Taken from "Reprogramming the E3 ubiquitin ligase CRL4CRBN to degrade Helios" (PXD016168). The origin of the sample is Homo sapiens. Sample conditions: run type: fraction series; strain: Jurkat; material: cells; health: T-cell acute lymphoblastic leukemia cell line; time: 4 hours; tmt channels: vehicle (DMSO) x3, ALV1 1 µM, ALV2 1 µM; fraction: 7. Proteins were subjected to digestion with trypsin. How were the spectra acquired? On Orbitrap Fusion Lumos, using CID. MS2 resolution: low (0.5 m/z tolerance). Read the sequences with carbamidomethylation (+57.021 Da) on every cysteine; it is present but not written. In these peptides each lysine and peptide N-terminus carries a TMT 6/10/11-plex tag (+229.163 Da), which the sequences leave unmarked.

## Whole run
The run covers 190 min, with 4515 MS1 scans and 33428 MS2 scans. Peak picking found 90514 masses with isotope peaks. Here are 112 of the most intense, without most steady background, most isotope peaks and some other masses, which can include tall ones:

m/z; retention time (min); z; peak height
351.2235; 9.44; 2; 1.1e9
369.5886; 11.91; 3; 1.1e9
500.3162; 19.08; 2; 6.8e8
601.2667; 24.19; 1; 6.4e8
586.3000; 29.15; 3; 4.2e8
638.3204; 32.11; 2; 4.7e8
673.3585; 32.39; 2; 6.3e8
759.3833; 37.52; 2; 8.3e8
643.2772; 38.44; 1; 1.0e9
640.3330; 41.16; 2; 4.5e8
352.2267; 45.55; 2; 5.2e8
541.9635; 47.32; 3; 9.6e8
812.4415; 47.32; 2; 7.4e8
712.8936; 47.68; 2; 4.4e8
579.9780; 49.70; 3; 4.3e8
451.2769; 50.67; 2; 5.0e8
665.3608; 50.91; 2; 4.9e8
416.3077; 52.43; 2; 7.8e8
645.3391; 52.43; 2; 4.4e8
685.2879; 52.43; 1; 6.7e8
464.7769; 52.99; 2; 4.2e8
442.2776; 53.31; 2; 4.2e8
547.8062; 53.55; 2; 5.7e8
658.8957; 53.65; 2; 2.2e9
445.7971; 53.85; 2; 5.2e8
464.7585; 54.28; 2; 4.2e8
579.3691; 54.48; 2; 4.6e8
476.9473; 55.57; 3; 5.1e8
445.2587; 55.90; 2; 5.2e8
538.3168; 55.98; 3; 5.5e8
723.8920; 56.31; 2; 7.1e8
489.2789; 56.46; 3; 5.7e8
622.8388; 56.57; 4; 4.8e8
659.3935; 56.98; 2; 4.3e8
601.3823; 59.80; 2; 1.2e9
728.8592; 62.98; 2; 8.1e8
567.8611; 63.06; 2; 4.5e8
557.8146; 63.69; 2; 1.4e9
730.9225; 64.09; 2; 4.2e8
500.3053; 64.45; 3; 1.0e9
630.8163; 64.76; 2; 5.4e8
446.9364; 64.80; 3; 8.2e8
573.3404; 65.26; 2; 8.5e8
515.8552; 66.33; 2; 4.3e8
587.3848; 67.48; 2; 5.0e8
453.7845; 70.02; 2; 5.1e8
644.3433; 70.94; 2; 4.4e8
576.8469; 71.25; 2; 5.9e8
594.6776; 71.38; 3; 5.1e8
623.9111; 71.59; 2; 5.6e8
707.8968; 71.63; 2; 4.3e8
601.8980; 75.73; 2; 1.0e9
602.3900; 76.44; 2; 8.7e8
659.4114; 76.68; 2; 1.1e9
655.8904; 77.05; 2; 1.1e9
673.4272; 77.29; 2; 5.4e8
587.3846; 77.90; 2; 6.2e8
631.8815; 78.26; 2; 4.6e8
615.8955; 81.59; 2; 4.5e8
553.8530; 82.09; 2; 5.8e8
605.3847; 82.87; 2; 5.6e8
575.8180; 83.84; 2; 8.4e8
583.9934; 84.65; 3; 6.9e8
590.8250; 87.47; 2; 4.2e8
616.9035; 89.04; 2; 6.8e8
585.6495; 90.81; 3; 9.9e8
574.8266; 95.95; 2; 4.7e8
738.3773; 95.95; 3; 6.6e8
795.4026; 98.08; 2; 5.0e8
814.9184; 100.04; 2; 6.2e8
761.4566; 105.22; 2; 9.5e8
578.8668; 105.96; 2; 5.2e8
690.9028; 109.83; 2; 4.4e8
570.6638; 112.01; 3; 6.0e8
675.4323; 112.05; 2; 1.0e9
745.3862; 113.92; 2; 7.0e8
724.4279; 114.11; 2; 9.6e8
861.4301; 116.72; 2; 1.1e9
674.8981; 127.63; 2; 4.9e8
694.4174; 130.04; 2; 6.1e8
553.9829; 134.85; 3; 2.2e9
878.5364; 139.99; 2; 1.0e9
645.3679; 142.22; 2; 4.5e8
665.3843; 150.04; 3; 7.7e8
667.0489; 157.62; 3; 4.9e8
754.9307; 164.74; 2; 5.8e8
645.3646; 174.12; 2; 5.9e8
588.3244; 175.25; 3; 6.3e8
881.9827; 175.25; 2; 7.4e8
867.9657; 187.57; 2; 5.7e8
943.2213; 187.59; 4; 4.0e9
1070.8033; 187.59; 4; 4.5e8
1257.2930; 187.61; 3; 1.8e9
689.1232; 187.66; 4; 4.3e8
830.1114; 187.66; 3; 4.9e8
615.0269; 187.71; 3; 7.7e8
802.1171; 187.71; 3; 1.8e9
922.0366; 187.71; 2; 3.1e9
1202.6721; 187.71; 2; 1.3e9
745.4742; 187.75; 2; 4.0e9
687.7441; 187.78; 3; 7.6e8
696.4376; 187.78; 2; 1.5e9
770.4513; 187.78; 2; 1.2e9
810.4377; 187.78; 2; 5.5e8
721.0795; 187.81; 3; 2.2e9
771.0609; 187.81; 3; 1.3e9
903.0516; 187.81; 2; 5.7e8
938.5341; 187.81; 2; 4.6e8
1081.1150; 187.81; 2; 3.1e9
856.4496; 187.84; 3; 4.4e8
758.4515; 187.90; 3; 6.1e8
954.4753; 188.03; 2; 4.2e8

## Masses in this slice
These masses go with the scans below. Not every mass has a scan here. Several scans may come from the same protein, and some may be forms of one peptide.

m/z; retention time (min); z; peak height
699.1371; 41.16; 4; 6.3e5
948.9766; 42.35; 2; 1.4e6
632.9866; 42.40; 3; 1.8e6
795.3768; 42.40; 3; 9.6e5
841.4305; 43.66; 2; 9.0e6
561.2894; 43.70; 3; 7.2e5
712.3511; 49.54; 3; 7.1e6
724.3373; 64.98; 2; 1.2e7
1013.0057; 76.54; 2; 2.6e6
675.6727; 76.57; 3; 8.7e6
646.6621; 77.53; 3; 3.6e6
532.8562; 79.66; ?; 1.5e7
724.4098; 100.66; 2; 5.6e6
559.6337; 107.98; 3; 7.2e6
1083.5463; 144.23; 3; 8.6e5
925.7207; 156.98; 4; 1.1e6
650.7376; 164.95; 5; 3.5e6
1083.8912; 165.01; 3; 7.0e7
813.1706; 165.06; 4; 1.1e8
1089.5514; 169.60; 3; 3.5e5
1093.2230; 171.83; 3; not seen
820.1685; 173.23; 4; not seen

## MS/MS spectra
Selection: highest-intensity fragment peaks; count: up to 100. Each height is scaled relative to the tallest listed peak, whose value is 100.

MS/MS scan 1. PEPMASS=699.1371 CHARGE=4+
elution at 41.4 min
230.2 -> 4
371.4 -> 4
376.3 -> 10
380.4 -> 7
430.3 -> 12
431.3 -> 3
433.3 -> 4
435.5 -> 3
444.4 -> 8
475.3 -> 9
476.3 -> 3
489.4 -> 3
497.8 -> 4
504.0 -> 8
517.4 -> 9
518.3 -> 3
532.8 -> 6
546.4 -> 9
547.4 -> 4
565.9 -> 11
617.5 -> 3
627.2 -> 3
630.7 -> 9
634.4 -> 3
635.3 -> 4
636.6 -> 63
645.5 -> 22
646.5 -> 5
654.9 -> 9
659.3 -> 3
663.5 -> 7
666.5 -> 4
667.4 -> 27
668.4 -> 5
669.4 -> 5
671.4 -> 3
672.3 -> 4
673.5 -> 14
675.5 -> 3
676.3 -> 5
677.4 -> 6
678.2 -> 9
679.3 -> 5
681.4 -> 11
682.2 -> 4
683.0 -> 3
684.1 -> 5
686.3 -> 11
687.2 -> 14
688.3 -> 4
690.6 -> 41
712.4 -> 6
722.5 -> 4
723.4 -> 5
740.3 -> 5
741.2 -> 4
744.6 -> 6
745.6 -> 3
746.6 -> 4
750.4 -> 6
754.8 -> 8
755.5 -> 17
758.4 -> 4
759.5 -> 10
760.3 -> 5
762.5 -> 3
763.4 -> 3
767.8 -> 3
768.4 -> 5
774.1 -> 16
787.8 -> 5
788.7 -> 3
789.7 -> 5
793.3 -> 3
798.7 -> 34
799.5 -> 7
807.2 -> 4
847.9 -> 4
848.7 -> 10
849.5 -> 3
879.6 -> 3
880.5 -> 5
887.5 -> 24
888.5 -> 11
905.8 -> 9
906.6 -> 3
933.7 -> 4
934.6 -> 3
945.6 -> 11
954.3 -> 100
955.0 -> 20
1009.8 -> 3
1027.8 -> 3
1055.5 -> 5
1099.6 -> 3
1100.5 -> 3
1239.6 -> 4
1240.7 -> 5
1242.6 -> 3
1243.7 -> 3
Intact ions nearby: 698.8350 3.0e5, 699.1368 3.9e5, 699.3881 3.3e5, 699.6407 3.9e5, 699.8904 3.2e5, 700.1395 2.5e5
Annotation: y1 (376.3), b2 (430.3), b2 isotope (431.3), y2 (475.3), y2 isotope (476.3), a3 (489.4), y12+++ (504.0), b3 (517.4), b3 isotope (518.3), y3 (546.4), y3 isotope (547.4), y14+++ (565.9), y16+++ (636.6), y11++ (686.3), y12++ (754.8), b5 (759.5), b5 isotope (760.3), b12++ (762.5), b20+++ (774.1), y13++ (798.7), b6 (887.5), b6 isotope (888.5), y15++ (905.8), y16++ (954.3), y8 (1027.8), b8 (1099.6)
Hits:
1) TVSQNQPDVSHTSRPSPSIAVK, probability 99%

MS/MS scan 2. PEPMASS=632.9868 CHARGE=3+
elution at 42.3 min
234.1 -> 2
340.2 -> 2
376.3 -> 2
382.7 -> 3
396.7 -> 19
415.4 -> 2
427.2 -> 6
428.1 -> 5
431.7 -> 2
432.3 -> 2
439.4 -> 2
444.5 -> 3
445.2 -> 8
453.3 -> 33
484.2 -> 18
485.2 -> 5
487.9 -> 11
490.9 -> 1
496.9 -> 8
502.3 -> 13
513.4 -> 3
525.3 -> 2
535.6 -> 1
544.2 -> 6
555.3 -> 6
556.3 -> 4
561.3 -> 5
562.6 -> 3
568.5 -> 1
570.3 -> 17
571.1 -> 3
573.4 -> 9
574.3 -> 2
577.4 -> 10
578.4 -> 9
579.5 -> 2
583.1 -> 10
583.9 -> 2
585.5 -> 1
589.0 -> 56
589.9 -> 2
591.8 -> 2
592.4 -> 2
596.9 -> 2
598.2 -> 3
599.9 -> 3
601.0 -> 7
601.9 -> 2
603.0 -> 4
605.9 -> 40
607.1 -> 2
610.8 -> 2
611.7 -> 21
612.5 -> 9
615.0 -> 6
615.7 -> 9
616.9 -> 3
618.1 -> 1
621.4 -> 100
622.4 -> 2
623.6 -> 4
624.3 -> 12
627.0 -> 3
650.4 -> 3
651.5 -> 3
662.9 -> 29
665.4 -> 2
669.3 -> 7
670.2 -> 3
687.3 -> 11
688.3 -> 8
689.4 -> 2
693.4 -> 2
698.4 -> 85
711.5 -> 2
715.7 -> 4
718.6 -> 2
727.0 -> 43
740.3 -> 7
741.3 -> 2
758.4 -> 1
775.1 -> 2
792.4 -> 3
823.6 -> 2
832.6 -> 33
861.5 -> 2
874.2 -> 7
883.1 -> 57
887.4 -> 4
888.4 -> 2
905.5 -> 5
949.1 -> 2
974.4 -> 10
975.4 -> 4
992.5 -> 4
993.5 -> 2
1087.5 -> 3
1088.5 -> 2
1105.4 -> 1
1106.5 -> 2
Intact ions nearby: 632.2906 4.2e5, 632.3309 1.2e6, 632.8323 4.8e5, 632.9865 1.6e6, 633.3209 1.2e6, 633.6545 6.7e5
Annotation: y2 (234.1), b6++ (396.7), y4-H2O (427.2), y4 (445.2), b7++ (453.3), y5-H2O (484.2), b8-H2O++ or y10-H2O++ (487.9), y5 (502.3), y6-H2O (555.3), b9++ (570.3), y6 (573.4), y6 isotope (574.3), b10++ (605.9), b11++ (662.9), y7-H2O (669.3), y7-H2O isotope (670.2), y7 (687.3), b12++ (698.4), b13++ (727.0), b6 (792.4), b15++ (832.6), b16++ (883.1), y10-H2O or b8-H2O (974.4)
Hits:
1) HTGPGILSM[+15.9949]ANAGPNTN, probability 99%

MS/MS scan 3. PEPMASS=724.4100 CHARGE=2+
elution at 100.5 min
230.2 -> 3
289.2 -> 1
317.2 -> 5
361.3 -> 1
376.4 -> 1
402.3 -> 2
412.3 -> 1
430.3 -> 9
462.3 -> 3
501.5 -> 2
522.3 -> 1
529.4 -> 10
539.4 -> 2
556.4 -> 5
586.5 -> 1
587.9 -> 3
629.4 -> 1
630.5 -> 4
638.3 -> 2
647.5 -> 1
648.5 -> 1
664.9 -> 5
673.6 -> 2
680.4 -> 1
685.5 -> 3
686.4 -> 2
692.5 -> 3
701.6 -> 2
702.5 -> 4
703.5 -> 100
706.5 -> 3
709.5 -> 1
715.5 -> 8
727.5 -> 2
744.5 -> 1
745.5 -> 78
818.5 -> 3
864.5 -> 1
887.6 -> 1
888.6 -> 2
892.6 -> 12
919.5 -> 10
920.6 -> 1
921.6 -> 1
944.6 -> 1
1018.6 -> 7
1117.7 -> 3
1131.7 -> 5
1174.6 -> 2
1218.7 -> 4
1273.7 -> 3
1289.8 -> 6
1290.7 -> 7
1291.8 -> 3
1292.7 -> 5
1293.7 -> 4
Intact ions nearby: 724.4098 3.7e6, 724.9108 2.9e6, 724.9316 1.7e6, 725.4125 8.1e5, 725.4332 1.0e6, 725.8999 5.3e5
Annotation: a1 (289.2), b1 (317.2), a2 (402.3), b2-H2O (412.3), b2 (430.3), a3 (501.5), b3 (529.4), y5-NH3 (539.4), y5 (556.4), b4 (630.5), y6-H2O (685.5), y6 (703.5), prec-H2O++ (715.5), b5-H2O (727.5), b5 (745.5), y7 (818.5), b6 (892.6), y8 (919.5), y8 isotope (920.6), y9 (1018.6), b8 (1117.7), y10 (1131.7), b9 (1174.6), b10 (1273.7)
Hits:
1) SLVTDFPQGVR, probability 99%

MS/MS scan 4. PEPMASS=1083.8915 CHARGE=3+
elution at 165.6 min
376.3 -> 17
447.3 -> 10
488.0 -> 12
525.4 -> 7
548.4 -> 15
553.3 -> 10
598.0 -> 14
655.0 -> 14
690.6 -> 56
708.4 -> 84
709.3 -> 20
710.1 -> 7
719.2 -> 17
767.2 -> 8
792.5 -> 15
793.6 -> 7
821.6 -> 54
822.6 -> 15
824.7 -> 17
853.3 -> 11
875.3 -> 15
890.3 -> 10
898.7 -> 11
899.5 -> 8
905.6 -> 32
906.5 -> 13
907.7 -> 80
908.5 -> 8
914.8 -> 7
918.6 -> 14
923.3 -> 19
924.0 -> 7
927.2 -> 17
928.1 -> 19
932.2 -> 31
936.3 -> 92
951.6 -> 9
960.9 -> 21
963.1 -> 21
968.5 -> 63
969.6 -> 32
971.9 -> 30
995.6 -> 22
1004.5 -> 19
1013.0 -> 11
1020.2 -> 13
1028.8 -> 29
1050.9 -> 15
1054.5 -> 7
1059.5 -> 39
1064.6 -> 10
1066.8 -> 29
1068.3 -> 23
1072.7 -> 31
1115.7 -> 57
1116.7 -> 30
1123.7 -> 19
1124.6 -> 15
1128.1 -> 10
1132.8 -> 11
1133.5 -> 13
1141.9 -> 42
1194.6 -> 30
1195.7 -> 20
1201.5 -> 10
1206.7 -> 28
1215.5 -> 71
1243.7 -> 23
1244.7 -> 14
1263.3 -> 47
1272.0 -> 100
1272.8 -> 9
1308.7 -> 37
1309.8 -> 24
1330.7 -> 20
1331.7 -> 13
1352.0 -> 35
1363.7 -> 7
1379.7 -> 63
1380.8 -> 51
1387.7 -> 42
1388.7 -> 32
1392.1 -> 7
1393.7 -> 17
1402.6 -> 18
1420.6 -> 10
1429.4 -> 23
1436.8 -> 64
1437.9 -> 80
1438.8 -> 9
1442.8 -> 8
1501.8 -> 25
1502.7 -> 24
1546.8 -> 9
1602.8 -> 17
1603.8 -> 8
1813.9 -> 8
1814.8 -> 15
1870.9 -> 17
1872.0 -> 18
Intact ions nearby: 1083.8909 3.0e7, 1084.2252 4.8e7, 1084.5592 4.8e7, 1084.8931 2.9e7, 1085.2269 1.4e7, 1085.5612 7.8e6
Annotation: y1 (376.3), y2 (447.3), b3 (525.4), y3 (548.4), b10++ (598.0), b11++ (655.0), b12++ (690.6), y4 (708.4), y4 isotope (709.3), b13++ (719.2), b6 (792.5), b6 isotope (793.6), y5 (821.6), y5 isotope (822.6), b15++ (824.7), b16++ (875.3), b7 (905.6), b7 isotope (906.5), y14++ (907.7), b17++ (932.2), y15++ (936.3), y6 (968.5), y6 isotope (969.6), y16++ (971.9), b19++ (1004.5), y17++ (1028.8), b20++ (1068.3), y7 (1115.7), y7 isotope (1116.7), b9 (1123.7), b9 isotope (1124.6), b21-H2O++ (1132.8), b21++ (1141.9), b10 (1194.6), b10 isotope (1195.7), b22++ (1215.5), y8 (1243.7), y8 isotope (1244.7), b23++ (1272.0), b11 (1308.7), b11 isotope (1309.8), y9 (1330.7), y9 isotope (1331.7), b24++ (1352.0), b12 (1379.7), b12 isotope (1380.8), y10 (1387.7), y10 isotope (1388.7), y25++ (1392.1), b25++ (1402.6), b13 (1436.8), b26++ (1437.9), y11 (1501.8), y11 isotope (1502.7), y12 (1602.8), y12 isotope (1603.8), y14 (1813.9), y15 (1870.9), y15 isotope (1872.0)
Hits:
1) HTGPGILSMANAGPNTNGSQFFICTAK, probability 99%

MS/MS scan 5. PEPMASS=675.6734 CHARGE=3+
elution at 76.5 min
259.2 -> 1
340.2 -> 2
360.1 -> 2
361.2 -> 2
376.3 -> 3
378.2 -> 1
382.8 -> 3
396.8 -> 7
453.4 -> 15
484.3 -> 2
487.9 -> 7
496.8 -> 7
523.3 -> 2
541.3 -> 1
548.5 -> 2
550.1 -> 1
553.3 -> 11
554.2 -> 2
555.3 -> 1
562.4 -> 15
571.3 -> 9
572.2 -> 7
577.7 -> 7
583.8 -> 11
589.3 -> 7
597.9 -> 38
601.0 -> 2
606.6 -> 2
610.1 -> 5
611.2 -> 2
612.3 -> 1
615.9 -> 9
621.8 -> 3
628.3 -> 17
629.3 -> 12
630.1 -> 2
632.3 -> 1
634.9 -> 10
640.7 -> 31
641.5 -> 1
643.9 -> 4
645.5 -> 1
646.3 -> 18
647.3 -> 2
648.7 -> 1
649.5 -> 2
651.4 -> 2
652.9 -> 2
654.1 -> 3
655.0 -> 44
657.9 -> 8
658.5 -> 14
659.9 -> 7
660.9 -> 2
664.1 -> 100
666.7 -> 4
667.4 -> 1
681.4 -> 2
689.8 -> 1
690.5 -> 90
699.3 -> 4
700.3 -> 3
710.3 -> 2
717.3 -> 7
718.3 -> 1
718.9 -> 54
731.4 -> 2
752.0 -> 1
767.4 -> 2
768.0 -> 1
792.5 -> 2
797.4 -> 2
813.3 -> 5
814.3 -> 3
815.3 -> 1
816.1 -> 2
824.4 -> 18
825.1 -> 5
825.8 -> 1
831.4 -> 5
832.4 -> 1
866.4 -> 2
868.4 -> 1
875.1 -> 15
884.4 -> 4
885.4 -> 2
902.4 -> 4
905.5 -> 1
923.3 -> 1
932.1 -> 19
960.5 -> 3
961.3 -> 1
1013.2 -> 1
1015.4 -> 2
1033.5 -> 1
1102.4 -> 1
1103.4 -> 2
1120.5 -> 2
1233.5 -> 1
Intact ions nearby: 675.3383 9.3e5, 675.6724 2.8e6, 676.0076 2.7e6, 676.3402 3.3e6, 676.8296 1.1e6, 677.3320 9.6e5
Compared with scan 4, this peptide measures about 1224.65 Da lighter. Recurring here: scan 4's b10++, b11++, b12++, b13++, b15++, b16++ and b17++. Moved by the same mass: that scan's y14 to 589.3 (y6 here), y15 to 646.3 (y7 here).
Annotation: y4-NH3 (361.2), b6++ (396.8), b7++ (453.4), b8++ (496.8), b9-H2O++ (553.3), b9++ (562.4), y6-H2O (571.3), y6 (589.3), b10++ (597.9), y7-H2O (628.3), y7 (646.3), y7 isotope (647.3), b11++ (655.0), b12++ (690.5), y8-H2O (699.3), y8 (717.3), y8 isotope (718.3), b13++ (718.9), y9-H2O (813.3), y9-H2O isotope (814.3), b15++ (824.4), y9 (831.4), y9 isotope (832.4), b16++ (875.1), y10-H2O (884.4), y10-H2O isotope (885.4), y10 (902.4), b17++ (932.1), b18++ (960.5), y12 (1120.5)
Hits:
1) HTGPGILSMANAGPNTNGS, probability 99%

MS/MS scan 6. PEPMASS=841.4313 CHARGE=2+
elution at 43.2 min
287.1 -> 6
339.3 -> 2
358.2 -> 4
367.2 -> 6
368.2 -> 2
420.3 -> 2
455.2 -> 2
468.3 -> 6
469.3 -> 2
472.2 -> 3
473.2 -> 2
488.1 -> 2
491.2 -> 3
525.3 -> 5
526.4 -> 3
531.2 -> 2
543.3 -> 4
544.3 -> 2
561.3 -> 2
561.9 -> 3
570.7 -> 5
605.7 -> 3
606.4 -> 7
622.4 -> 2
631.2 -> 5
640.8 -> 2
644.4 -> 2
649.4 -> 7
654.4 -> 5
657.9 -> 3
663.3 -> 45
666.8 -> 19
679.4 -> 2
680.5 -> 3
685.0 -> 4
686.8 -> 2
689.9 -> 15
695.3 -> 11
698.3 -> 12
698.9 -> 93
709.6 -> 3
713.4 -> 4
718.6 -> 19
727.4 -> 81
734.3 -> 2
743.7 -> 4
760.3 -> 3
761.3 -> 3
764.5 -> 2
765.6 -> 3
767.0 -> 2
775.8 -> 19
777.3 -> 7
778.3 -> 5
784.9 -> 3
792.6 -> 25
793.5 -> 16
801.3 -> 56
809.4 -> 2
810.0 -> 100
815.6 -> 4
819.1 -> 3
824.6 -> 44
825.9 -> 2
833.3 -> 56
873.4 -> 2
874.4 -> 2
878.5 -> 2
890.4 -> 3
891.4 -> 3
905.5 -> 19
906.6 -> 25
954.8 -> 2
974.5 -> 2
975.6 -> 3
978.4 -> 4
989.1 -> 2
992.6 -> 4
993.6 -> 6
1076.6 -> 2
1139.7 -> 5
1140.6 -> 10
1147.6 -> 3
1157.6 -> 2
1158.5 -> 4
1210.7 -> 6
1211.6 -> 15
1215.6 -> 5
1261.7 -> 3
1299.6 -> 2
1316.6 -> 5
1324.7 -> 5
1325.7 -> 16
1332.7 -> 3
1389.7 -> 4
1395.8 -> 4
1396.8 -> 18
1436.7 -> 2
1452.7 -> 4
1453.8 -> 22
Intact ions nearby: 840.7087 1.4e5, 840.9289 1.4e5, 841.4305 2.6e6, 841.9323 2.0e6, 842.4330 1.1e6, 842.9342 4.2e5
Compared with scan 2, this peptide measures about 215.09 Da lighter. The peaks in common include that scan's b6, b11++ and b12++. Moved by the same mass, divided by the ion's charge: scan 2's b16++ to 775.8 (b14++ here), y5 to 287.1 (y3 here), y6 to 358.2 (y4 here), y7 to 472.2 (y5 here).
Annotation: y3 (287.1), y4 (358.2), b1 (367.2), b1 isotope (368.2), b2 (468.3), b2 isotope (469.3), y5 (472.2), y6 (543.3), b11++ (663.3), b5 (679.4), b12++ (698.3), y8-NH3 (760.3), b14++ (775.8), y8 (777.3), b6 (792.6), b6 isotope (793.5), prec-NH3++ (833.3), y9 (890.4), b7 (905.5), b8 (992.6), y12-NH3 (1140.6), y12 (1157.6), b10 (1210.7), b11 (1324.7), b12 (1395.8), b13 (1452.7)
Hits:
1) HTGPGILSM[+15.9949]ANAGPN, probability 99%

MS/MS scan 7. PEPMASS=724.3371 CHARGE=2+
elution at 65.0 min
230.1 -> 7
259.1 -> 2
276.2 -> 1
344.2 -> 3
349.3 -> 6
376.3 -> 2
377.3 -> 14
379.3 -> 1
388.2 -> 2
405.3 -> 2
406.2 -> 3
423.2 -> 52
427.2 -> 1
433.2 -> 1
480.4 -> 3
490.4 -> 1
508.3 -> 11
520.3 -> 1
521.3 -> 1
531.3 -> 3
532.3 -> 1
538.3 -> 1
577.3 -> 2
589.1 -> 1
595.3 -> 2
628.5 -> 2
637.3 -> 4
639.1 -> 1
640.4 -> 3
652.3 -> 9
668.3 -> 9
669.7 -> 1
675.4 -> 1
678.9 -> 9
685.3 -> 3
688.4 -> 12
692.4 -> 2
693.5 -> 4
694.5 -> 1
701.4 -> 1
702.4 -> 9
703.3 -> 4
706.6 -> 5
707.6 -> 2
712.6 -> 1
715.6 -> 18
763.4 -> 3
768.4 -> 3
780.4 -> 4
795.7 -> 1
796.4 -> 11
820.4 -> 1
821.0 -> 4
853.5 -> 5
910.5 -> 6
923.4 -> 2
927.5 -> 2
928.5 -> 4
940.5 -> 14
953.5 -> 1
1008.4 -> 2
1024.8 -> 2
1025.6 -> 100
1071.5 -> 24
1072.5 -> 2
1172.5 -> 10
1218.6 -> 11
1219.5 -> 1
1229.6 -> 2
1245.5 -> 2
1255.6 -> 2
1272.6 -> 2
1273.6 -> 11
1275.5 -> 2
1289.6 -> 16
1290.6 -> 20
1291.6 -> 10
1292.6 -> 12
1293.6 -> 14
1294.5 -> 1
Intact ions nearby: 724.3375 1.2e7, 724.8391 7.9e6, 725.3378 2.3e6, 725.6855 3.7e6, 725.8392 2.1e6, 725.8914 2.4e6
Annotation: y2 (276.2), a1 (349.3), b1 (377.3), y3-NH3 (406.2), y3 (423.2), a2 (480.4), b2 (508.3), a3 (640.4), y6 (652.3), b3 (668.3), prec-H2O++ (715.6), y7-NH3 (763.4), a4 (768.4), y7 (780.4), b4 (796.4), b5 (853.5), b6 (910.5), y8 (940.5), b7-NH3 (1008.4), b7 (1025.6), y9 (1071.5), y9 isotope (1072.5), b8 (1172.5), b9 (1273.6)
Hits:
1) FMCQGGDFTR, probability 99%

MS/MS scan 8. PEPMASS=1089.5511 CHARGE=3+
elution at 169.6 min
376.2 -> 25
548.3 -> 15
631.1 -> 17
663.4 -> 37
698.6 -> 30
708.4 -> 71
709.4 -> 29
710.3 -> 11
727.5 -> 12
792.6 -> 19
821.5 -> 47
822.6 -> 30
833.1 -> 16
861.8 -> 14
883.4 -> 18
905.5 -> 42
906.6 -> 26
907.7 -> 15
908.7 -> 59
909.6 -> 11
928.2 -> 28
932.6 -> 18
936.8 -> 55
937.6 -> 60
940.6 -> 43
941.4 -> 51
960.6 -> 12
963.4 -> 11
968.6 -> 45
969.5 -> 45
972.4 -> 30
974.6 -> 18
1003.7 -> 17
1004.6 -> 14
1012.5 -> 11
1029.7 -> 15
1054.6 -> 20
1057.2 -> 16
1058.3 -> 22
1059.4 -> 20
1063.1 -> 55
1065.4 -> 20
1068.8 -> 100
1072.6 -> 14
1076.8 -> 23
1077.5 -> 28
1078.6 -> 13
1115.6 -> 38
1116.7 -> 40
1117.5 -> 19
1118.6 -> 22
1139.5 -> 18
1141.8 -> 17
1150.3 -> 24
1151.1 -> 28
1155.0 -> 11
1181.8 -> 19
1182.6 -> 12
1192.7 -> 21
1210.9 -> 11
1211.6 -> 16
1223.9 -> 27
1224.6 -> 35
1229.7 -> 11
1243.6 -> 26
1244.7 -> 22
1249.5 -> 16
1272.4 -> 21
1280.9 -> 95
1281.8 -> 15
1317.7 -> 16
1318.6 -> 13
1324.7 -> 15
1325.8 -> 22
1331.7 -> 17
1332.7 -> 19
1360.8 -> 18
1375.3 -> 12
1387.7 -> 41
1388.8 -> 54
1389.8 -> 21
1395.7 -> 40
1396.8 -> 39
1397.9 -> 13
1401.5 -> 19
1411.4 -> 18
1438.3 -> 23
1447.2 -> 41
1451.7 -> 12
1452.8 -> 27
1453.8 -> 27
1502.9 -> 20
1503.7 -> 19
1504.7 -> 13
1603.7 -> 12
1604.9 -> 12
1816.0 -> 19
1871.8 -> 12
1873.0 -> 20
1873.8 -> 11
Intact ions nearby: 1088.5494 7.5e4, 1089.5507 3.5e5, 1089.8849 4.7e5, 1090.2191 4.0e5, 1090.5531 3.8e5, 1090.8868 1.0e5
Relative to scan 4, the neutral mass is about 16.98 Da heavier. The peaks in common include that scan's y1, y3, y4, y5, y6, y7, y8 and y10. Shifted by that mass, divided by the ion's charge: that scan's b11 to 1325.8, b11++ to 663.4, b13++ to 727.5, b15++ to 833.1, b16++ to 883.4.
Annotation: y1 (376.2), y3 (548.3), b11++ (663.4), y4 (708.4), y4 isotope (709.4), b13++ (727.5), b6 (792.6), y5 (821.5), y5 isotope (822.6), b15++ (833.1), b16++ (883.4), b7 (905.5), b7 isotope (906.6), b17++ (940.6), y6 (968.6), b8-H2O (974.6), b19-H2O++ (1003.7), b19++ (1012.5), b20++ (1076.8), y7 (1115.6), b9 (1139.5), b21++ (1150.3), y20++ (1181.8), b10-H2O (1192.7), b22++ (1223.9), y8 (1243.6), y8 isotope (1244.7), b11 (1325.8), y10 (1387.7)
Hits:
1) HTGPGILSM[+15.9949]AN[+0.9840]AGPNTNGSQFFICTAK, probability 55%
2) HTGPGILSM[+15.9949]ANAGPNTN[+0.9840]GSQFFICTAK, probability 40%
Localization is not certain.

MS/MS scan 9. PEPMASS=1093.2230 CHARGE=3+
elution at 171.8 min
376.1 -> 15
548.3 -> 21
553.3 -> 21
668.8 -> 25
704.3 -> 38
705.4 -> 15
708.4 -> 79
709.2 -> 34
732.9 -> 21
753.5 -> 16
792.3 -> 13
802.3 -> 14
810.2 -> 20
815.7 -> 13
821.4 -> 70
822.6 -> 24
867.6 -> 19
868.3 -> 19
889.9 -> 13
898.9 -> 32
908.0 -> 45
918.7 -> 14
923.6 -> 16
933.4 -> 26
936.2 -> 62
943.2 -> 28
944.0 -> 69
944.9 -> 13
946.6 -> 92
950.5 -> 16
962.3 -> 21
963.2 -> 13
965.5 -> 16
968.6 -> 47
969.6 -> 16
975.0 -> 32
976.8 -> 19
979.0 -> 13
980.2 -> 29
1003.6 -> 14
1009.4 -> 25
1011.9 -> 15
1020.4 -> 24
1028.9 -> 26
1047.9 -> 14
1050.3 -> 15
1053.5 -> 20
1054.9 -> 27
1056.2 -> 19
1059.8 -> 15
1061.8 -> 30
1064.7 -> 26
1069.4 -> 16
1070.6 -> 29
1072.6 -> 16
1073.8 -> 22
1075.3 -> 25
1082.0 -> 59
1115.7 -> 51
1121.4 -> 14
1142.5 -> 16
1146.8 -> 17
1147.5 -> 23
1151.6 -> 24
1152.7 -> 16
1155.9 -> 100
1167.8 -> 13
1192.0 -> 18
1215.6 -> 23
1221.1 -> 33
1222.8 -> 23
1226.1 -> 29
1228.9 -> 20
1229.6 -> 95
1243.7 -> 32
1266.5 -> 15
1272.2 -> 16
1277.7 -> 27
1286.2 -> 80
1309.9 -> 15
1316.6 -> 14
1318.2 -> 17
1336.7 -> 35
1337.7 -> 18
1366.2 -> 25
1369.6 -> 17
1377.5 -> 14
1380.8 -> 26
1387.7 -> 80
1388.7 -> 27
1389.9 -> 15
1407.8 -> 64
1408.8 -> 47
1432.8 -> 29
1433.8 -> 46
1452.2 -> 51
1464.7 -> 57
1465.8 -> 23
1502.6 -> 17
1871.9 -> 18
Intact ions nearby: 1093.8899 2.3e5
Annotation: -
Hits: no peptide assigned

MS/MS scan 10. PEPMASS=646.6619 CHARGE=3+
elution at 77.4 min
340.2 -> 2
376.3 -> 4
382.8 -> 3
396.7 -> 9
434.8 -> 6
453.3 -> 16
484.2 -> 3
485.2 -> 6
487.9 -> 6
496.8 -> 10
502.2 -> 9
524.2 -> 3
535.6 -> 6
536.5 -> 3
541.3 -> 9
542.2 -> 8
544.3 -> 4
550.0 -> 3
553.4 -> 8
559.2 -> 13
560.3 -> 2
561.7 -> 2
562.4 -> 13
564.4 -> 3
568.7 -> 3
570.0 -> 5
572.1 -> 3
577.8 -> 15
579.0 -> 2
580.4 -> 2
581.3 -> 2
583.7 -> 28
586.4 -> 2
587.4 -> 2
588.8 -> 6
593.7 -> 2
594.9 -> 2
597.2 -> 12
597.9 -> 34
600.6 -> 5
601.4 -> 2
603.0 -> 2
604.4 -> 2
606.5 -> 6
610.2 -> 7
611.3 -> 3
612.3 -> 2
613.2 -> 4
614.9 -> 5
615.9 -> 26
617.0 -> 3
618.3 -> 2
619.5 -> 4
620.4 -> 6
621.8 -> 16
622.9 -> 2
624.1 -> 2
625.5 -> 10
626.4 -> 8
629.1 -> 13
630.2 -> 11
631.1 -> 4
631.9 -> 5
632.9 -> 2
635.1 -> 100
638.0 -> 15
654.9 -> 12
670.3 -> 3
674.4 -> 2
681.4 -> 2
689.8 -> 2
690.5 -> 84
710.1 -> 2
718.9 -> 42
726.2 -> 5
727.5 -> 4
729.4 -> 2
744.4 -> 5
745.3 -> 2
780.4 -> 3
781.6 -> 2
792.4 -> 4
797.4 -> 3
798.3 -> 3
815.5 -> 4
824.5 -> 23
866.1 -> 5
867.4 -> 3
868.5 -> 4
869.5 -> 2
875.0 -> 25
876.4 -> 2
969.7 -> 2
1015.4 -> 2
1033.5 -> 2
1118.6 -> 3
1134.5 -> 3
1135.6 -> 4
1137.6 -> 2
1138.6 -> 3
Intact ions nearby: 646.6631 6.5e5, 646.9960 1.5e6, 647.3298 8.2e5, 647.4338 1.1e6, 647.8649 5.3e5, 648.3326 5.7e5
Relative to scan 5, this peptide measures about 87.03 Da lighter. The peaks in common include that scan's b8++, b9++, b10++, b11++, b12++, b13++, b15++ and b16++. Moved by the same mass: that scan's y6 to 502.2 (y5 here), y7 to 559.2 (y6 here), y9 to 744.4 (y8 here), y12 to 1033.5 (y11 here).
Annotation: b6++ (396.7), b7++ (453.3), b8++ (496.8), y5 (502.2), y6-H2O (541.3), y6 (559.2), y6 isotope (560.3), b9++ (562.4), b10++ (597.9), b11++ (654.9), b12++ (690.5), b13++ (718.9), y8 (744.4), y8 isotope (745.3), b6 (792.4), b15++ (824.5), b16++ (875.0), y11 (1033.5)
Hits:
1) HTGPGILSMANAGPNTNG, probability 99%

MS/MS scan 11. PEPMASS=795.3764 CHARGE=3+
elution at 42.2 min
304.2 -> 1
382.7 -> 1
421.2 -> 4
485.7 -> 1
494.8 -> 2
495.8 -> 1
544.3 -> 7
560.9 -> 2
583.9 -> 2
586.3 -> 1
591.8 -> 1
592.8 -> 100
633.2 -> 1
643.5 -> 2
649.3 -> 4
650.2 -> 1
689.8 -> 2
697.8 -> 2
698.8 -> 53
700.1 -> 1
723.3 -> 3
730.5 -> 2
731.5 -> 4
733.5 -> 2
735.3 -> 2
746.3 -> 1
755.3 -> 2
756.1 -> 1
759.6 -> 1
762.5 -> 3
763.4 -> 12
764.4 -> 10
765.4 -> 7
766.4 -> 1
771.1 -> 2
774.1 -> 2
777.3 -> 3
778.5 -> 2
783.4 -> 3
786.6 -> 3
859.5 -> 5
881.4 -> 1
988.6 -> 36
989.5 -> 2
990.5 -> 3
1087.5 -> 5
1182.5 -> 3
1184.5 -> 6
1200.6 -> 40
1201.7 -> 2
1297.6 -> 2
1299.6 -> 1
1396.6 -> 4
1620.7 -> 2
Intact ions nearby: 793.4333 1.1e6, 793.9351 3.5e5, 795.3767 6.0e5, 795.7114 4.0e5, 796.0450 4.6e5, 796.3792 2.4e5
Annotation: b8++ (494.8), y9++ (544.3), y10++ (592.8), y12++ (698.8), b6 (730.5), y13++ (763.4), y6 (764.4), b7 (859.5), b8 (988.6), b8 isotope (989.5), y8 (990.5), y9 (1087.5), b10-H2O (1182.5), y10 (1184.5), b10 (1200.6), b10 isotope (1201.7), b11 (1297.6), y11 (1299.6), y12 (1396.6)
Hits:
1) AITAGSEEPDPPPEPM[+15.9949]SEER, probability 98%

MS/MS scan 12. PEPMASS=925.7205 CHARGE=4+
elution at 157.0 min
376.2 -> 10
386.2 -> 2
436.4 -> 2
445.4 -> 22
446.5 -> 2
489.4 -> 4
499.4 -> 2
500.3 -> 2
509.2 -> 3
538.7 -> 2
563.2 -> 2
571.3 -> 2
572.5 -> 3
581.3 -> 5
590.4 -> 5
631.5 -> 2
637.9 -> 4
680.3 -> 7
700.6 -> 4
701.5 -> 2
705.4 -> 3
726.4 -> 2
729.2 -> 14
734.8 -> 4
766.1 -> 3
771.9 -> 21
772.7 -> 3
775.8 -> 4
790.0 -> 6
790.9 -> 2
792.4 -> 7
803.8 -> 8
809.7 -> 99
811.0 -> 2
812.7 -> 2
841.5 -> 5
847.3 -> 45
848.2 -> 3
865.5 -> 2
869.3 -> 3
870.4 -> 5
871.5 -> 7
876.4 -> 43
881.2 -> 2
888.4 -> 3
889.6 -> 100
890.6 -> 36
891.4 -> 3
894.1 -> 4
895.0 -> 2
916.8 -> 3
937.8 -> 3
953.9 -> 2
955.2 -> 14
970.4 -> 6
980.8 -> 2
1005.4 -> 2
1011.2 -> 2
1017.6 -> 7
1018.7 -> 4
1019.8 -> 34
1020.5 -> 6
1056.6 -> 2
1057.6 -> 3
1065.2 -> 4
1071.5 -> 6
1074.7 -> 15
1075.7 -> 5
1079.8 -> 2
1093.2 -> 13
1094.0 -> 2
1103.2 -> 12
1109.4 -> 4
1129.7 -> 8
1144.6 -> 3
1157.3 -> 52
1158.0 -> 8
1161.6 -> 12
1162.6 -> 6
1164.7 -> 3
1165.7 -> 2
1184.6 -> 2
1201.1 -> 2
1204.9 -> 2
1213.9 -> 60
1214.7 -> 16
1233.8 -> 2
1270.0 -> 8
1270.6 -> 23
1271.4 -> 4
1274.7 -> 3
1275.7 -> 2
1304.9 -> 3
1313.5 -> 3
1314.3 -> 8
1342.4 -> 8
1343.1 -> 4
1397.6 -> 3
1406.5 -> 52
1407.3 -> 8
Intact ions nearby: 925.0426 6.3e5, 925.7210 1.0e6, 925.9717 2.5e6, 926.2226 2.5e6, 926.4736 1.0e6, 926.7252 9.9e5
Annotation: y1 (376.2), y6++ (445.4), y2 (489.4), y3 (590.4), y4 (705.4), y5 (792.4), b12++ (847.3), y6-H2O (871.5), y6 (889.6), y6 isotope (890.6), b14++ (955.2), y7 (1017.6), y7 isotope (1018.7), b15++ (1019.8), y8 (1074.7), y8 isotope (1075.7), b16++ (1093.2), b17++ (1157.3), y9 (1161.6), y9 isotope (1162.6), b18++ (1213.9), b19++ (1270.0), y10 (1274.7), y10 isotope (1275.7), b22++ (1406.5)
Hits:
1) NIIMPEEEHQQNSEEFQIISGQPSDTLK, probability 99%

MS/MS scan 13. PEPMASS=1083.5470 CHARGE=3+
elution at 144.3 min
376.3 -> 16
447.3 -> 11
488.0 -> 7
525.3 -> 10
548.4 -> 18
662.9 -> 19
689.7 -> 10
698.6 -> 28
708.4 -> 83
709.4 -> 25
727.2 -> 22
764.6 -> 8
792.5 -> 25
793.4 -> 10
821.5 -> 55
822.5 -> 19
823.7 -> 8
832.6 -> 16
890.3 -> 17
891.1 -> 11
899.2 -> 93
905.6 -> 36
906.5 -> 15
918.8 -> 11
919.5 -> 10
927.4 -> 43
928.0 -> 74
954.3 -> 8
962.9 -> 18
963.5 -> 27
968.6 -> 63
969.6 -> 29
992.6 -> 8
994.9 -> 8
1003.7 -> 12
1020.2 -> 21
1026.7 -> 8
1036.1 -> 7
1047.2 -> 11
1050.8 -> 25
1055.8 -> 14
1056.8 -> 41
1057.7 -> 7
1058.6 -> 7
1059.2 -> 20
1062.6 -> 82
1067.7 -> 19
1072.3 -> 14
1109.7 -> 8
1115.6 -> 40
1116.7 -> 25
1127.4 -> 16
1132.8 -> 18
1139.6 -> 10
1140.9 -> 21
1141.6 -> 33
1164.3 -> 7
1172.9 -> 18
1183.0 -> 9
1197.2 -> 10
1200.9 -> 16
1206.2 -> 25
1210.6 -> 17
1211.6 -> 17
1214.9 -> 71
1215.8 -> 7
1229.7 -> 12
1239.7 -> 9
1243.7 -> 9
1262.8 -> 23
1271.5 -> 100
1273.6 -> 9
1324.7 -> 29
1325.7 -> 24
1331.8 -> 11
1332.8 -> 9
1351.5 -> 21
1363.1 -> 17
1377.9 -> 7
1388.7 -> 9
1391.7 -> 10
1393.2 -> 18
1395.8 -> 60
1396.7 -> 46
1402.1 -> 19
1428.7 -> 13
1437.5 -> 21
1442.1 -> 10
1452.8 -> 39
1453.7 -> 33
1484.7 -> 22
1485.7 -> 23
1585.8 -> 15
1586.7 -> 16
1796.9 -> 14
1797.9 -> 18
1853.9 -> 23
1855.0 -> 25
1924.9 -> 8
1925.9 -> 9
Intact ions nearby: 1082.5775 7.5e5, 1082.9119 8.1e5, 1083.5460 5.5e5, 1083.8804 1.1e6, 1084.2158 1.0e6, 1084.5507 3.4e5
Compared with scan 4, the neutral mass is about 1.03 Da lighter. Shared peaks include that scan's y1, y2, y3, y4, y5, y6, y7 and y8.
Annotation: y1 (376.3), y2 (447.3), b3 (525.3), y3 (548.4), b11++ (662.9), b12++ (698.6), y4 (708.4), y4 isotope (709.4), b13++ (727.2), b6 (792.5), b6 isotope (793.4), y5 (821.5), y5 isotope (822.5), b15++ (832.6), y14++ (899.2), b7 (905.6), b7 isotope (906.5), y15++ (927.4), y16++ (962.9), y6 (968.6), y6 isotope (969.6), b8 (992.6), b19++ (1003.7), y17++ (1020.2), y18++ (1055.8), b20++ (1067.7), y7 (1115.6), y7 isotope (1116.7), b9 (1139.6), y20-NH3++ (1164.3), y20++ (1172.9), b10 (1210.6), b22++ (1214.9), y8 (1243.7), b23++ (1271.5), b11 (1324.7), b11 isotope (1325.7), b24++ (1351.5), b12-H2O (1377.9), b12 (1395.8), b12 isotope (1396.7), b26++ (1437.5), b13 (1452.8), b13 isotope (1453.7), y11 (1484.7), y11 isotope (1485.7), y12 (1585.8), y12 isotope (1586.7), y14 (1796.9), y14 isotope (1797.9), y15 (1853.9), y15 isotope (1855.0), y16 (1924.9), y16 isotope (1925.9)
Hits:
1) HTGPGILSM[+15.9949]ANAGPNTN[-17.0265]GSQFFICTAK, probability 70%

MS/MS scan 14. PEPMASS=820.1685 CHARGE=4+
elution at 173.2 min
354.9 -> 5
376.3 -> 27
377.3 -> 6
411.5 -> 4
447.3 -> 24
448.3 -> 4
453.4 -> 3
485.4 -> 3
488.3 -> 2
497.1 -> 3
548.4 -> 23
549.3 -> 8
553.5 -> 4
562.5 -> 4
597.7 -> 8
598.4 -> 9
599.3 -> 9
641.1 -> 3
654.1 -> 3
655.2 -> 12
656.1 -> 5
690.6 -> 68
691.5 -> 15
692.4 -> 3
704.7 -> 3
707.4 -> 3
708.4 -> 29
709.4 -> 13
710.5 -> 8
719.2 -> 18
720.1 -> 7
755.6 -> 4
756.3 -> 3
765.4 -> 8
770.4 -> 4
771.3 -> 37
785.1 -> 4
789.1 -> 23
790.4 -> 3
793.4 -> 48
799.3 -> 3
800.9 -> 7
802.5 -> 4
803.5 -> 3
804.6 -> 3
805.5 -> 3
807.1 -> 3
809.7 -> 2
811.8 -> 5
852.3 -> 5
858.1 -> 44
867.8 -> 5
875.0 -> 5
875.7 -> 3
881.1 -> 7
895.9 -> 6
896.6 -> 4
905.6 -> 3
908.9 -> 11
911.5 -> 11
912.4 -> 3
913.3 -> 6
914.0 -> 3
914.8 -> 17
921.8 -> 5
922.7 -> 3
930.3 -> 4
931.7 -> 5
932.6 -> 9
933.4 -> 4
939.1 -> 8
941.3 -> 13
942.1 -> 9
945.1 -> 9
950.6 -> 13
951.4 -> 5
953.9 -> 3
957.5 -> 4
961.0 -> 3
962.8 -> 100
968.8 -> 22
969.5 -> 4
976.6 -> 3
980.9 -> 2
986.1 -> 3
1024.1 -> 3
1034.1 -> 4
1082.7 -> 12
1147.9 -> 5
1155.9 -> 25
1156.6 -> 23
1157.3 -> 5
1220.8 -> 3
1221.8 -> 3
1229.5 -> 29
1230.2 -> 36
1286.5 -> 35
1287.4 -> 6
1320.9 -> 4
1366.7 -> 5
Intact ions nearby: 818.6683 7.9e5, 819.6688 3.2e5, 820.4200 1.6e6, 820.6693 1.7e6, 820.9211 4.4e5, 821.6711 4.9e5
Relative to scan 4, the neutral mass is about 27.99 Da heavier. Shared peaks include that scan's b11++, b12++, b13++, b16++, y1, y2, y3 and y4. Shifted by that mass, divided by the ion's charge: that scan's b21++ to 1155.9, b22++ to 1229.5.
Annotation: y1 (376.3), y1 isotope (377.3), y2 (447.3), y2 isotope (448.3), y3 (548.4), y3 isotope (549.3), b11++ (655.2), b12++ (690.6), y4 (708.4), y4 isotope (709.4), b13++ (719.2), b16++ (875.0), b7 (905.6), b21++ (1155.9), b22++ (1229.5)
Hits:
1) HTGPGILSMANAGPNTNGS[+27.9949]QFFICTAK, probability 85%

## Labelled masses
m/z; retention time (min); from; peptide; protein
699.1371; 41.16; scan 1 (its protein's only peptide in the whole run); TVSQNQPDVSHTSRPSPSIAVK; ZBTB21 (rests on one peptide)
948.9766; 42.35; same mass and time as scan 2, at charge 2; HTGPGILSM[+15.9949]ANAGPNTN; PPIA
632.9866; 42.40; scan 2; HTGPGILSM[+15.9949]ANAGPNTN; PPIA
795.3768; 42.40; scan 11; AITAGSEEPDPPPEPM[+15.9949]SEER; HSPBP1
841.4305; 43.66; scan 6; HTGPGILSM[+15.9949]ANAGPN; PPIA
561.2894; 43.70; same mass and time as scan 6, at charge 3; HTGPGILSM[+15.9949]ANAGPN; PPIA
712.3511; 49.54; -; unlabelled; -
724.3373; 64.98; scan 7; FMCQGGDFTR; PPIA (or a close relative)
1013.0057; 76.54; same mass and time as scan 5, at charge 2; HTGPGILSMANAGPNTNGS; PPIA
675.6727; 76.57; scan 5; HTGPGILSMANAGPNTNGS; PPIA
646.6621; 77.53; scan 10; HTGPGILSMANAGPNTNG; PPIA
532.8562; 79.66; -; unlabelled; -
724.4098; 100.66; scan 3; SLVTDFPQGVR; HSPBP1
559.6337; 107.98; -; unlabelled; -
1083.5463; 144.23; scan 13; HTGPGILSM[+15.9949]ANAGPNTN[-17.0265]GSQFFICTAK (uncertain); PPIA, if the peptide is right
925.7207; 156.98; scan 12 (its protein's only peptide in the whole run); NIIMPEEEHQQNSEEFQIISGQPSDTLK; ZNF407 (rests on one peptide)
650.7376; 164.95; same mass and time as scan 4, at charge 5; HTGPGILSMANAGPNTNGSQFFICTAK; PPIA
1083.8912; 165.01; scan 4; HTGPGILSMANAGPNTNGSQFFICTAK; PPIA
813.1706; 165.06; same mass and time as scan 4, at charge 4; HTGPGILSMANAGPNTNGSQFFICTAK; PPIA
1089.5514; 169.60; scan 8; HTGPGILSM[+15.9949]AN[+0.9840]AGPNTNGSQFFICTAK (site uncertain); PPIA
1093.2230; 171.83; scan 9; unlabelled; -
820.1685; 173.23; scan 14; HTGPGILSMANAGPNTNGS[+27.9949]QFFICTAK; PPIA

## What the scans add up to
- Scans 2, 4, 5, 6, 7, 8, 10 and 14: 6 peptides of Peptidyl-prolyl cis-trans isomerase A (PPIA, P62937). These scans cover residues 60-69 and 92-118 of its 165 residues. 1 of the peptides could also come from a close relative. Scan 13 may belong here too.
- Scans 3 and 11: 2 peptides of Hsp70-binding protein 1 (HSPBP1, Q9NZL4). These scans cover residues 52-71 and 298-308 of its 359 residues.